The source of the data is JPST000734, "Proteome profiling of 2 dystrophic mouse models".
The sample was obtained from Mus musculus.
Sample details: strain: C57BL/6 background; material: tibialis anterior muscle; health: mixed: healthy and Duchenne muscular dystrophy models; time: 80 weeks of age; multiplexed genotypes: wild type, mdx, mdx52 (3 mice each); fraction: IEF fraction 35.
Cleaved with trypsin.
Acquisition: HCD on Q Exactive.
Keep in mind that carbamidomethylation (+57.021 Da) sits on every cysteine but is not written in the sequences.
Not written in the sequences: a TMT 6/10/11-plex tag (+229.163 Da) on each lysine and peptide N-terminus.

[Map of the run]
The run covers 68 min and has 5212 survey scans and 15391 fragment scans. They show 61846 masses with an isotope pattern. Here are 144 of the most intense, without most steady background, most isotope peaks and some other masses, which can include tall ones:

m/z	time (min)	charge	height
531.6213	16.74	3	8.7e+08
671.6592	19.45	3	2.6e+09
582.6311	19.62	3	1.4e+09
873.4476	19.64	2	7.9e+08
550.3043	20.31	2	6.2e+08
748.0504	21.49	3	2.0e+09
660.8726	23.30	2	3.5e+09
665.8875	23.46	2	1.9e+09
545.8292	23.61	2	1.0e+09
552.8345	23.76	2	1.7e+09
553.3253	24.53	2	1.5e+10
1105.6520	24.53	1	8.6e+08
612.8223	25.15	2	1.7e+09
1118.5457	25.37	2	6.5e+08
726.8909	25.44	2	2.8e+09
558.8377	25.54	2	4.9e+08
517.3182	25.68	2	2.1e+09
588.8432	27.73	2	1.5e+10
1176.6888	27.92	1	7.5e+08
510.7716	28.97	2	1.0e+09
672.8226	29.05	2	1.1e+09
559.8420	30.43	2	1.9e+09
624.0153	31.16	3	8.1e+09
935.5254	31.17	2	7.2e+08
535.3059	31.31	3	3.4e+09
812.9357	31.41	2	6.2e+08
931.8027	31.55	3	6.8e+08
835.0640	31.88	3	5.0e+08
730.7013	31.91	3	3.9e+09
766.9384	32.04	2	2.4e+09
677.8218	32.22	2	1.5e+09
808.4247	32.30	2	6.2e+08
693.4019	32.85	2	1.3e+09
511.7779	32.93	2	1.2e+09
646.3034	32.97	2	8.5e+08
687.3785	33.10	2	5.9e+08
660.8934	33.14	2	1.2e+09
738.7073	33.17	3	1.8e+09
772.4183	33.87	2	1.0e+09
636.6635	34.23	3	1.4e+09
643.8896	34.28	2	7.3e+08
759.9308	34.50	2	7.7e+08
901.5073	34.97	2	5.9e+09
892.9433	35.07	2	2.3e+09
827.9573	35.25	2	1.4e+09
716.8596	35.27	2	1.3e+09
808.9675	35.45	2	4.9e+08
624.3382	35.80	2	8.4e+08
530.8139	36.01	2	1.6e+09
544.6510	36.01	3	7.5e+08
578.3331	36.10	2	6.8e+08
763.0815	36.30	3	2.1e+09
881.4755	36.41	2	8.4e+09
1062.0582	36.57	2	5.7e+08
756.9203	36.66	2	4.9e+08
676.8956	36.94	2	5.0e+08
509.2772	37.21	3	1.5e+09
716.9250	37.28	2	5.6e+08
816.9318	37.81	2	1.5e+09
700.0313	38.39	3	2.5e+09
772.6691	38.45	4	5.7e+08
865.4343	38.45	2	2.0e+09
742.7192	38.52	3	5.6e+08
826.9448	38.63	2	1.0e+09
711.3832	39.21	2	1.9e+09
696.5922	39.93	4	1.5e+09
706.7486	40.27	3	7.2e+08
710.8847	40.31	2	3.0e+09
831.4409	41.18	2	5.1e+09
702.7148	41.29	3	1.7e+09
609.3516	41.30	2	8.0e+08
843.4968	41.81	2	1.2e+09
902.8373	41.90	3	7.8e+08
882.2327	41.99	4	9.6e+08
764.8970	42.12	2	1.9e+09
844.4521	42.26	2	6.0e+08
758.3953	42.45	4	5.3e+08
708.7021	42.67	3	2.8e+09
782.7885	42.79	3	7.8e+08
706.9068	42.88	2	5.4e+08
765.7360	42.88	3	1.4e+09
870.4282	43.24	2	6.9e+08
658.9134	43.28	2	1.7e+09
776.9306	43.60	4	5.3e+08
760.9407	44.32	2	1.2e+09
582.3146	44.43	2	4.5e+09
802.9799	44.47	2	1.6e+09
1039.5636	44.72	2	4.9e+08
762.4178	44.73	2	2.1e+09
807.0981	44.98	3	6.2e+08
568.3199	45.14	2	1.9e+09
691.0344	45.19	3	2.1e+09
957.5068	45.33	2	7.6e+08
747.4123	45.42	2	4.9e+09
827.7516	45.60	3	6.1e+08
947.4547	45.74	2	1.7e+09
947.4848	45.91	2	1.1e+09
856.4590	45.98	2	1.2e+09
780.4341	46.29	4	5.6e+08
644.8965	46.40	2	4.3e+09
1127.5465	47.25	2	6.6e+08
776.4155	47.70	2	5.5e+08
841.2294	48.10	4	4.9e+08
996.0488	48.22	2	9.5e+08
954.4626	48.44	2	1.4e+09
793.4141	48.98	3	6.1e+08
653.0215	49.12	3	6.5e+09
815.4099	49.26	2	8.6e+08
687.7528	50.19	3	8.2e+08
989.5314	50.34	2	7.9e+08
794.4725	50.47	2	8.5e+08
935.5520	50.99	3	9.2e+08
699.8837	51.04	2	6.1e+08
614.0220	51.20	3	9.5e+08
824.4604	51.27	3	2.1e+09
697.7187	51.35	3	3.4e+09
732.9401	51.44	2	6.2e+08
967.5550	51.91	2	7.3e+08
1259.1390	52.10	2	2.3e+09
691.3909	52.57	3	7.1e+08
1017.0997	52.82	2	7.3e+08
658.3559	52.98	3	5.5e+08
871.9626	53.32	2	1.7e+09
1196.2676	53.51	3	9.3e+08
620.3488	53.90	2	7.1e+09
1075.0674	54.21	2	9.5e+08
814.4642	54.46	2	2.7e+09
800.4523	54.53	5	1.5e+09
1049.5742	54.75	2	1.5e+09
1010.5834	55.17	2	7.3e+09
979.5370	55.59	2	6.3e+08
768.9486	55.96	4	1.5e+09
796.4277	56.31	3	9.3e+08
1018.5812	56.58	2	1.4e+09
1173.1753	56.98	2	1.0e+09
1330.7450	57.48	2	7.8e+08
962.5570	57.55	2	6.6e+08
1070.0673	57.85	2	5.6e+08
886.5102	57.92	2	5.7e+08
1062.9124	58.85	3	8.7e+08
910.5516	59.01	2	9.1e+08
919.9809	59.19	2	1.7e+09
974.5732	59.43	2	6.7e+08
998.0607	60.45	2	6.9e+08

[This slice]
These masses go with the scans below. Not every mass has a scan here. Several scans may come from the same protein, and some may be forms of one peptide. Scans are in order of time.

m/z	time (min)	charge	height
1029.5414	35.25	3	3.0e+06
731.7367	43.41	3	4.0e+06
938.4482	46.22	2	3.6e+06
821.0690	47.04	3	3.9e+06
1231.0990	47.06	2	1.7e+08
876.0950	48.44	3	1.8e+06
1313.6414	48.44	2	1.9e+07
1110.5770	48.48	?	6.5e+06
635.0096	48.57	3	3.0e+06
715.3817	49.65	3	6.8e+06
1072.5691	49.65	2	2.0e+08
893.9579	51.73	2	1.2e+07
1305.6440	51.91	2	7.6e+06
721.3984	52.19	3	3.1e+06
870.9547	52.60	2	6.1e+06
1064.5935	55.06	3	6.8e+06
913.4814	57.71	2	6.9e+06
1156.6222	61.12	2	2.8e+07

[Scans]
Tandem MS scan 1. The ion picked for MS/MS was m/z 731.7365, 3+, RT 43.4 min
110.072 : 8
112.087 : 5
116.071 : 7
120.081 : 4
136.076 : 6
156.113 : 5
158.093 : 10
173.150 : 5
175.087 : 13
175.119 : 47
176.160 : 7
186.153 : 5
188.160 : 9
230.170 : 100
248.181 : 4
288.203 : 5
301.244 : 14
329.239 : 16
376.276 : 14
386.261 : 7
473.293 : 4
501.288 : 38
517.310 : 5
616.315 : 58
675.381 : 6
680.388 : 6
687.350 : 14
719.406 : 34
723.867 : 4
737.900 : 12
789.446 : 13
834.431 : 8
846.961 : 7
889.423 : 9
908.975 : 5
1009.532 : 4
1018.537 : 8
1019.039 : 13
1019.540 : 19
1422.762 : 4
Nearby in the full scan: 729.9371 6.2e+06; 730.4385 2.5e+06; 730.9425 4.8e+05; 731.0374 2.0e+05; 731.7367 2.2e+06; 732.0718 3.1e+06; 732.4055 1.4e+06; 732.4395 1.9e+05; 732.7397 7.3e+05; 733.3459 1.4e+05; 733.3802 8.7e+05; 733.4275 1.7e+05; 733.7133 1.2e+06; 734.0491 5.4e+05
Rank 1: VGDDAW[+15.9949]IKDTTGTALR, 0.90
From: Titin (Ttn, A2ASS6)
Marked peaks: 175.119 is y(1), 288.203 is y(2), 517.310 is y(5), 719.406 is y(7), 834.431 is y(8), 789.446 is y(12) 2+, 846.961 is y(13) 2+, 329.239 is b(1), 386.261 is b(2), 501.288 is b(3), 616.315 is b(4), 687.350 is b(5), 889.423 is b(6), 680.388 is b(8) 2+, 737.900 is b(9) 2+, 158.093 is y(1)-NH3, 908.975 is b(13)-H2O 2+, 301.244 is a(1), 473.293 is a(3), 112.087 is imm R-NH3, 230.170 is intact tag

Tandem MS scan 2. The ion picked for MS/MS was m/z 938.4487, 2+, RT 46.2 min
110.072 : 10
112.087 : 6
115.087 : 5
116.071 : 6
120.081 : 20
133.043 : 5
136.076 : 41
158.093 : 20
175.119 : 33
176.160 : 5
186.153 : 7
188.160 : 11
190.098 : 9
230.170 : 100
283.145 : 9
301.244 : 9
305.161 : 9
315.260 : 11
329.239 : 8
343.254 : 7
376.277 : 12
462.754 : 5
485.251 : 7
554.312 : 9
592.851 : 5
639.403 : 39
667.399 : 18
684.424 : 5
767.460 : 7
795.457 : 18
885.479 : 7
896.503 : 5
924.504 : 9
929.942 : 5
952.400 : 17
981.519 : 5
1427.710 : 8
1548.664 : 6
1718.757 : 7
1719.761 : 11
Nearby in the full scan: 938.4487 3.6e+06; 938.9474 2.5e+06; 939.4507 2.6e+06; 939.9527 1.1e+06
Rank 1: VD[-18.0106]QLQEGCSYYFR, 0.90
From: Titin (Ttn, A2ASS6)
Marked peaks: 175.119 is y(1), 485.251 is y(3), 952.400 is y(7), 329.239 is b(1), 554.312 is b(3), 667.399 is b(4), 795.457 is b(5), 924.504 is b(6), 981.519 is b(7), 158.093 is y(1)-NH3, 305.161 is y(2)-NH3, 301.244 is a(1), 639.403 is a(4), 767.460 is a(5), 896.503 is a(6), 929.942 is precursor-NH3 2+, 112.087 is imm R-NH3, 120.081 is imm F, 133.043 is imm C(cam), 136.076 is imm Y, 230.170 is intact tag

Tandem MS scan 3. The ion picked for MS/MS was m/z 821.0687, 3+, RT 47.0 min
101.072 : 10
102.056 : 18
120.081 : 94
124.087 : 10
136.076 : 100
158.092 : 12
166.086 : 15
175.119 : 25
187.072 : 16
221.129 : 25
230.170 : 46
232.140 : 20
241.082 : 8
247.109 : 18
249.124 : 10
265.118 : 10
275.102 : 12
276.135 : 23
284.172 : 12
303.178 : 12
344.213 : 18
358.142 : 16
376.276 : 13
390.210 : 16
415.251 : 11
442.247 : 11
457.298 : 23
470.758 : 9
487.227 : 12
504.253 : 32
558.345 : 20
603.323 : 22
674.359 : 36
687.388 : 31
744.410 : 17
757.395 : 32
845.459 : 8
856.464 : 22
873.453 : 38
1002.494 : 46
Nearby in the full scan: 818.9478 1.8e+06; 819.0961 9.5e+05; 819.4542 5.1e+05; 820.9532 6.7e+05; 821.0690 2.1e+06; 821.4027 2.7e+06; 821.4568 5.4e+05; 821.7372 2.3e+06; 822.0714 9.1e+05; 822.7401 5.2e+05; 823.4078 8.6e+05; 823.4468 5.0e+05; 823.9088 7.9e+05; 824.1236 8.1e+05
Rank 1: NLTEGEEYTFQVM[+15.9949]AVNSAGR, 0.99
From: Titin (Ttn, A2ASS6)
Marked peaks: 175.119 is y(1), 232.140 is y(2), 303.178 is y(3), 390.210 is y(4), 504.253 is y(5), 603.323 is y(6), 674.359 is y(7), 344.213 is b(1), 457.298 is b(2), 558.345 is b(3), 687.388 is b(4), 744.410 is b(5), 873.453 is b(6), 1002.494 is b(7), 158.092 is y(1)-NH3, 487.227 is y(5)-NH3, 757.395 is y(8)-CH4SO, 856.464 is y(9)-CH4SO, 845.459 is a(6), 187.072 is int. EG, 221.129 is int. TF-CO, 247.109 is int. YT-H2O, 249.124 is int. TF, 265.118 is int. YT, 276.135 is int. FQ, 101.072 is imm Q, 102.056 is imm E, 120.081 is imm F, 136.076 is imm Y, 230.170 is intact tag

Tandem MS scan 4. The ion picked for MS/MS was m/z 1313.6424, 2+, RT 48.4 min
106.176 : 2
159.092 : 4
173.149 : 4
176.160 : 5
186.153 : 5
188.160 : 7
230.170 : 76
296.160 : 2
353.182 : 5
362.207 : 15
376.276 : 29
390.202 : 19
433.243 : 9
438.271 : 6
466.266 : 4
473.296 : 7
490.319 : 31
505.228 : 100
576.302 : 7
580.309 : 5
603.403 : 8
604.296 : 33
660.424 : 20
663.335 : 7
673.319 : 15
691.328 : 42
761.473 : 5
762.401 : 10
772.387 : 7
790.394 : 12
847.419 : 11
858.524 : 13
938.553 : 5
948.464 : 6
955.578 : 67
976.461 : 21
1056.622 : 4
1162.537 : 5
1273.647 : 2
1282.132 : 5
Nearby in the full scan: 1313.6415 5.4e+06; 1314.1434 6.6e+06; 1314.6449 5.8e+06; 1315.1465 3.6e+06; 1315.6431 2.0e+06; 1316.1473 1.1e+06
Rank 1: CDVSVGEWTM[+15.9949]CTPPTGINK, 0.99
From: Titin (Ttn, A2ASS6)
Marked peaks: 376.276 is y(1), 490.319 is y(2), 603.403 is y(3), 660.424 is y(4), 761.473 is y(5), 858.524 is y(6), 955.578 is y(7), 1056.622 is y(8), 390.202 is b(1), 505.228 is b(2), 604.296 is b(3), 691.328 is b(4), 790.394 is b(5), 847.419 is b(6), 976.461 is b(7), 1162.537 is b(8), 473.296 is y(2)-NH3, 938.553 is y(7)-NH3, 673.319 is b(4)-H2O, 772.387 is b(5)-H2O, 362.207 is a(1), 576.302 is a(3), 663.335 is a(4), 762.401 is a(5), 948.464 is a(7), 296.160 is int. TPP, 353.182 is int. PPTG, 466.266 is int. PPTGI, 580.309 is int. PPTGIN, 159.092 is imm W, 230.170 is intact tag

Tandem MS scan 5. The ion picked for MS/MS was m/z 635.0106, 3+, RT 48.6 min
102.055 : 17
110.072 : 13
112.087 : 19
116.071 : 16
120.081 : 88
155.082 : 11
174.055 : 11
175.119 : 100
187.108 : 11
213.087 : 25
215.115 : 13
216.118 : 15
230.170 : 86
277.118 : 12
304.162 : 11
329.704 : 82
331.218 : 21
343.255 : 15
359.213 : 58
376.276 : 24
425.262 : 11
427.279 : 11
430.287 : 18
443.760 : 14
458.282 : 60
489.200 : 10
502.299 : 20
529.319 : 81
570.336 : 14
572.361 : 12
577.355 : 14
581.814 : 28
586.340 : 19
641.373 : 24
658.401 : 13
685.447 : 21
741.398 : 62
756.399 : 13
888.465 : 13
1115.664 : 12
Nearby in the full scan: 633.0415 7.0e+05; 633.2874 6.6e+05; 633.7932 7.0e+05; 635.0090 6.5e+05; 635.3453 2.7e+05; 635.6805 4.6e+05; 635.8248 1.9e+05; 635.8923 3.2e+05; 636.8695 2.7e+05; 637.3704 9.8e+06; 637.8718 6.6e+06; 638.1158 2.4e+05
Rank 1: EVAPDFELDAE[+14.0157]LRR, 0.90
From: Titin (Ttn, A2ASS6)
Marked peaks: 175.119 is y(1), 331.218 is y(2), 658.401 is y(5), 329.704 is y(5) 2+, 443.760 is y(7) 2+, 581.814 is y(9) 2+, 359.213 is b(1), 458.282 is b(2), 529.319 is b(3), 741.398 is b(5), 888.465 is b(6), 427.279 is y(3)-NH3, 570.336 is y(4)-NH3, 641.373 is y(5)-NH3, 756.399 is y(6)-NH3, 430.287 is a(2), 213.087 is int. PD, 277.118 is int. FE, 489.200 is int. PDFE, 102.055 is imm E, 112.087 is imm R-NH3, 120.081 is imm F, 230.170 is intact tag

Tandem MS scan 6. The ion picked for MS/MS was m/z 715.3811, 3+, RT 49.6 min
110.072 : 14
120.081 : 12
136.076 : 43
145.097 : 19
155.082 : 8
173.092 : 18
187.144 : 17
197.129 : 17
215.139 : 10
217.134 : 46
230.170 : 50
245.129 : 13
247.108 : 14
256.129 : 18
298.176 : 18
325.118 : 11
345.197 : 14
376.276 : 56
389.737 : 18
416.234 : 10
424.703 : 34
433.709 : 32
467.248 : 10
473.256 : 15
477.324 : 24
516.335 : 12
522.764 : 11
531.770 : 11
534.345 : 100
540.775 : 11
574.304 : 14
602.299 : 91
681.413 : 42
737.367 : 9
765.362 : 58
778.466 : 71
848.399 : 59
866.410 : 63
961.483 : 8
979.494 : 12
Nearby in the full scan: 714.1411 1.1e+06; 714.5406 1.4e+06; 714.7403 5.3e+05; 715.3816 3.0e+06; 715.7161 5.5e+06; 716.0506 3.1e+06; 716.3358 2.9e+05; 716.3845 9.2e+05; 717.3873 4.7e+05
Rank 1: DAGEYTITATNPFGTK, 0.99
From: Titin (Ttn, A2ASS6)
Marked peaks: 376.276 is y(1), 477.324 is y(2), 534.345 is y(3), 681.413 is y(4), 778.466 is y(5), 389.737 is y(5) 2+, 345.197 is b(1), 416.234 is b(2), 473.256 is b(3), 602.299 is b(4), 765.362 is b(5), 866.410 is b(6), 979.494 is b(7), 516.335 is y(3)-H2O, 848.399 is b(6)-H2O, 961.483 is b(7)-H2O, 574.304 is a(4), 737.367 is a(5), 145.097 is int. TA-CO, 155.082 is int. TA-H2O, 173.092 is int. TA, 187.144 is int. TI-CO, 197.129 is int. TI-H2O, 215.139 is int. TI, 217.134 is int. PF-CO, 245.129 is int. PF, 120.081 is imm F, 136.076 is imm Y, 230.170 is intact tag

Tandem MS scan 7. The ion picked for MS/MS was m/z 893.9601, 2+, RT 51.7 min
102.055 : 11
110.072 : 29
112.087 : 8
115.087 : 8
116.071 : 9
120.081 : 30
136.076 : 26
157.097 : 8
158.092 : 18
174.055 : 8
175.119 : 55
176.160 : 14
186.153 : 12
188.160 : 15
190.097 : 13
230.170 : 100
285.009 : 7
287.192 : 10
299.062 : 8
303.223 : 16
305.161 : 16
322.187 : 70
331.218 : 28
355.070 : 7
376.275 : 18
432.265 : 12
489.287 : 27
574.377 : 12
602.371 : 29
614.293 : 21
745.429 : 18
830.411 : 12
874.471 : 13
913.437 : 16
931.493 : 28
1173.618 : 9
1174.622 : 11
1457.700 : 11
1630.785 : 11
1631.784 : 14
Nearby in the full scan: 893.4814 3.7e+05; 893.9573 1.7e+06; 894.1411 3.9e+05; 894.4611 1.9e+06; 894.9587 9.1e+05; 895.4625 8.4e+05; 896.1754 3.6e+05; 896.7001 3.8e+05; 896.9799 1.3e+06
Rank 1: TTGLE[+14.0157]EGIEYEFR, 0.85
From: Titin (Ttn, A2ASS6)
Marked peaks: 175.119 is y(1), 322.187 is y(2), 614.293 is y(4), 913.437 is y(7), 331.218 is b(1), 432.265 is b(2), 489.287 is b(3), 602.371 is b(4), 745.429 is b(5), 874.471 is b(6), 931.493 is b(7), 1173.618 is b(9), 158.092 is y(1)-NH3, 305.161 is y(2)-NH3, 303.223 is a(1), 574.377 is a(4), 102.055 is imm E, 112.087 is imm R-NH3, 120.081 is imm F, 136.076 is imm Y, 230.170 is intact tag, 1174.622 is b(9) isotope

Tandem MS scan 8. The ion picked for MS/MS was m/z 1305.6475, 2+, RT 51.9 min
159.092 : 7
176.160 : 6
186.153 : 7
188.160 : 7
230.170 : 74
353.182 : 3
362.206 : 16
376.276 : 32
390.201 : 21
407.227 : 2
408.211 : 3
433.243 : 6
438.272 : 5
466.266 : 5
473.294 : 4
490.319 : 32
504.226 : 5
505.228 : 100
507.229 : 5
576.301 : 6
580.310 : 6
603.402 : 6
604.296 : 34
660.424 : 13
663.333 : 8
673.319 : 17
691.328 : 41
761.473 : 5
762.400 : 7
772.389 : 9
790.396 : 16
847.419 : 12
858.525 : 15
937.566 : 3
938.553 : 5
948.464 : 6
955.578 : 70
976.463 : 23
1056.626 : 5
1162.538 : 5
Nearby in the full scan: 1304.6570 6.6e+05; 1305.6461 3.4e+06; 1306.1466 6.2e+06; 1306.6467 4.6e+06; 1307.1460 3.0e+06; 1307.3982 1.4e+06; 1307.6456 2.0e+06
Against scan 4, this peptide measures about 15.99 Da lighter. Shared peaks include scan 4's y(1), y(2), y(3), y(4), y(5), y(6), y(7) and y(8).
Rank 1: CDVSVGEWTMCTPPTGINK, 0.99
From: Titin (Ttn, A2ASS6)
Marked peaks: 376.276 is y(1), 490.319 is y(2), 603.402 is y(3), 660.424 is y(4), 761.473 is y(5), 858.525 is y(6), 955.578 is y(7), 1056.626 is y(8), 390.201 is b(1), 505.228 is b(2), 604.296 is b(3), 691.328 is b(4), 790.396 is b(5), 847.419 is b(6), 976.463 is b(7), 1162.538 is b(8), 473.294 is y(2)-NH3, 937.566 is y(7)-H2O, 938.553 is y(7)-NH3, 673.319 is b(4)-H2O, 772.389 is b(5)-H2O, 362.206 is a(1), 576.301 is a(3), 663.333 is a(4), 762.400 is a(5), 948.464 is a(7), 353.182 is int. PPTG, 466.266 is int. PPTGI, 580.310 is int. PPTGIN, 159.092 is imm W, 230.170 is intact tag

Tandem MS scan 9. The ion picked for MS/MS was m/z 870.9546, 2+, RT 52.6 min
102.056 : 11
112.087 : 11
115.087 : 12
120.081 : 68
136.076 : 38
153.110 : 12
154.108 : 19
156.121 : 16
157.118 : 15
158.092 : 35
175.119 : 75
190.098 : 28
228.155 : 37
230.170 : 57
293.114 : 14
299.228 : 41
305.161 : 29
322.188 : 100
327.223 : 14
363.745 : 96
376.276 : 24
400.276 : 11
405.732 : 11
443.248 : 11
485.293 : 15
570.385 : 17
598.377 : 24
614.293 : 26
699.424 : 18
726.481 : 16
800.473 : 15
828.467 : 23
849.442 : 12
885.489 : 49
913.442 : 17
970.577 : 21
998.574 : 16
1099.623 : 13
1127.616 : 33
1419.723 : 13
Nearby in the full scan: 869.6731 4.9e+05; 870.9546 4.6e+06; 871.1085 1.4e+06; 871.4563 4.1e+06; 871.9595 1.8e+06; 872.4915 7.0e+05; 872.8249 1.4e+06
Rank 1: LNLEEGIEYEFR, 0.99
From: Titin (Ttn, A2ASS6)
Marked peaks: 175.119 is y(1), 322.188 is y(2), 614.293 is y(4), 913.442 is y(7), 570.385 is b(3), 699.424 is b(4), 828.467 is b(5), 885.489 is b(6), 998.574 is b(7), 1127.616 is b(8), 1419.723 is b(10), 158.092 is y(1)-NH3, 305.161 is y(2)-NH3, 800.473 is a(5), 970.577 is a(7), 1099.623 is a(8), 293.114 is int. EY, 102.056 is imm E, 112.087 is imm R-NH3, 120.081 is imm F, 136.076 is imm Y, 230.170 is intact tag

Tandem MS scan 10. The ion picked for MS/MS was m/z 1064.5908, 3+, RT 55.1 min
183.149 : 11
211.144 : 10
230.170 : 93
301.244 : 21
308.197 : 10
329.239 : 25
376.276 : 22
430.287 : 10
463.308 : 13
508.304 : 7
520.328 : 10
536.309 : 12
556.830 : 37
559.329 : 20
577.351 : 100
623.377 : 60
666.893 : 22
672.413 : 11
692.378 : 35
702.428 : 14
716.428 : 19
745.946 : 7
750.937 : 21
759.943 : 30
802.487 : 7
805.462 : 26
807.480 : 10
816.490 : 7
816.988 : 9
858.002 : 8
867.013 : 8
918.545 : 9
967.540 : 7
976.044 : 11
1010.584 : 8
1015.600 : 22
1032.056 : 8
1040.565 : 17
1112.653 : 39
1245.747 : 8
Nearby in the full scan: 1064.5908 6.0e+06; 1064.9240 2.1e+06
Rank 1: VTEITKDSVSITW[+31.9898]EPPLLDGGSK, 0.90
From: Titin (Ttn, A2ASS6)
Marked peaks: 376.276 is y(1), 463.308 is y(2), 520.328 is y(3), 577.351 is y(4), 692.378 is y(5), 805.462 is y(6), 918.545 is y(7), 1015.600 is y(8), 508.304 is y(8) 2+, 1112.653 is y(9), 556.830 is y(9) 2+, 329.239 is b(1), 430.287 is b(2), 559.329 is b(3), 672.413 is b(4), 1245.747 is b(7), 623.377 is b(7) 2+, 666.893 is b(8) 2+, 716.428 is b(9) 2+, 759.943 is b(10) 2+, 816.490 is b(11) 2+, 867.013 is b(12) 2+, 976.044 is b(13) 2+, 1040.565 is b(14) 2+, 750.937 is b(10)-H2O 2+, 807.480 is b(11)-H2O 2+, 858.002 is b(12)-H2O 2+, 1032.056 is b(14)-NH3 2+, 301.244 is a(1), 183.149 is int. PL-CO, 211.144 is int. PL, 308.197 is int. PPL, 536.309 is int. PPLLD, 230.170 is intact tag, 816.988 is b(11) 2+ isotope

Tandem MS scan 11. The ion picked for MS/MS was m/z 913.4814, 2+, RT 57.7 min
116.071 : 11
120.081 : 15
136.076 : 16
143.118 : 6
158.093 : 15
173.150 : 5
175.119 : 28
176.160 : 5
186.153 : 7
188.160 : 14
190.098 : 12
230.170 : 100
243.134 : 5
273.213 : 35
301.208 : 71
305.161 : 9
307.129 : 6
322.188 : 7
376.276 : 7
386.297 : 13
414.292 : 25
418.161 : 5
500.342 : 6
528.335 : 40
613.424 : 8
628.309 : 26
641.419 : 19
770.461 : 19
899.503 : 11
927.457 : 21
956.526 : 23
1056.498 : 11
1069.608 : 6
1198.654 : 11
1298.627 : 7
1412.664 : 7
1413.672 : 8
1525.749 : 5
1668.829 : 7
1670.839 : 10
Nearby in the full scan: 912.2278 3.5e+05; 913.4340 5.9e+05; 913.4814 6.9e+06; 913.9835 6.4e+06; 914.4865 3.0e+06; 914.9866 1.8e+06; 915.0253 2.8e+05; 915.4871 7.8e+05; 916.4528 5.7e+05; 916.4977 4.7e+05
Rank 1: ALNLEEGIEYE[+14.0157]FR, 0.90
From: Titin (Ttn, A2ASS6)
Marked peaks: 175.119 is y(1), 322.188 is y(2), 628.309 is y(4), 927.457 is y(7), 1056.498 is y(8), 1298.627 is y(10), 1412.664 is y(11), 1525.749 is y(12), 301.208 is b(1), 414.292 is b(2), 528.335 is b(3), 641.419 is b(4), 770.461 is b(5), 899.503 is b(6), 956.526 is b(7), 1069.608 is b(8), 1198.654 is b(9), 158.093 is y(1)-NH3, 305.161 is y(2)-NH3, 273.213 is a(1), 386.297 is a(2), 500.342 is a(3), 613.424 is a(4), 243.134 is int. LE, 307.129 is int. YE[+14.0157], 120.081 is imm F, 136.076 is imm Y, 230.170 is intact tag, 1413.672 is y(11) isotope

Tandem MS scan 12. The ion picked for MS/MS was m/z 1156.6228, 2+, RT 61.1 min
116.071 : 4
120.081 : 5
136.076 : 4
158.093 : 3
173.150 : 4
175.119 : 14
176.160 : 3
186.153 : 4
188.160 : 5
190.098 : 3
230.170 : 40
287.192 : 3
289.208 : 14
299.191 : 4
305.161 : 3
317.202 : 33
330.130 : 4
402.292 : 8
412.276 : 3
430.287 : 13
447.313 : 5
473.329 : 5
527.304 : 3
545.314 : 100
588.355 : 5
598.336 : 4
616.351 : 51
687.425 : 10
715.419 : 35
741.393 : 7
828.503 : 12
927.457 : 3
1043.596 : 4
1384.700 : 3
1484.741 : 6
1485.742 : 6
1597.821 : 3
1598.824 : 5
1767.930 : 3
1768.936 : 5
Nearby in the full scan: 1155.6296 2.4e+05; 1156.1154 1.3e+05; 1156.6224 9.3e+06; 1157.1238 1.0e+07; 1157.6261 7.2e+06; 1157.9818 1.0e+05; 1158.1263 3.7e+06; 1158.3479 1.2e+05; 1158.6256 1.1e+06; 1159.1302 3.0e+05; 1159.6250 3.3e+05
Rank 1: SLDAVITNLTQGEE[+14.0157]YLFR, 0.85
From: Titin (Ttn, A2ASS6)
Marked peaks: 175.119 is y(1), 598.336 is y(4), 741.393 is y(5), 927.457 is y(7), 1484.741 is y(12), 1597.821 is y(13), 1767.930 is y(15), 317.202 is b(1), 430.287 is b(2), 545.314 is b(3), 616.351 is b(4), 715.419 is b(5), 828.503 is b(6), 1043.596 is b(8), 158.093 is y(1)-NH3, 305.161 is y(2)-NH3, 412.276 is b(2)-H2O, 527.304 is b(3)-H2O, 289.208 is a(1), 402.292 is a(2), 588.355 is a(4), 687.425 is a(5), 330.130 is int. GEE[+14.0157], 120.081 is imm F, 136.076 is imm Y, 230.170 is intact tag, 1485.742 is y(12) isotope, 1598.824 is y(13) isotope, 1768.936 is y(15) isotope

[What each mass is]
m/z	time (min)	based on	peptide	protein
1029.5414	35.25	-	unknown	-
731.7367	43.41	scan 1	VGDDAW[+15.9949]IKDTTGTALR	Ttn
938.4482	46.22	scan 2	VD[-18.0106]QLQEGCSYYFR	Ttn
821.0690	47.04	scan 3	NLTEGEEYTFQVM[+15.9949]AVNSAGR	Ttn
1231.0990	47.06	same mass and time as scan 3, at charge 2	NLTEGEEYTFQVM[+15.9949]AVNSAGR	Ttn
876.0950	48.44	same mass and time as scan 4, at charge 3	CDVSVGEWTM[+15.9949]CTPPTGINK	Ttn
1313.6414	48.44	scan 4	CDVSVGEWTM[+15.9949]CTPPTGINK	Ttn
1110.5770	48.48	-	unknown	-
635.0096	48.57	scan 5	EVAPDFELDAE[+14.0157]LRR	Ttn
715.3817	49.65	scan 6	DAGEYTITATNPFGTK	Ttn
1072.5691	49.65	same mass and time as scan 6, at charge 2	DAGEYTITATNPFGTK	Ttn
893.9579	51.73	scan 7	TTGLE[+14.0157]EGIEYEFR	Ttn
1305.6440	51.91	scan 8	CDVSVGEWTMCTPPTGINK	Ttn
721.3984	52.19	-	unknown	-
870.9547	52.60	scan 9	LNLEEGIEYEFR	Ttn
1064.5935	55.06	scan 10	VTEITKDSVSITW[+31.9898]EPPLLDGGSK	Ttn
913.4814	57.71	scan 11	ALNLEEGIEYE[+14.0157]FR	Ttn
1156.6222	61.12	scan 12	SLDAVITNLTQGEE[+14.0157]YLFR	Ttn

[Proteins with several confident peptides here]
- Scans 1, 2, 3, 4, 5, 6, 7, 8, 9, 10, 11 and 12: 11 peptides of Titin (Ttn, A2ASS6). These scans cover residues 22235-22250, 22503-22518, 22560-22573, 22815-22834, 23801-23813, 24191-24203, 24666-24684, 24831-24853, 24974-24991 and 25273-25285 of its 35213 residues.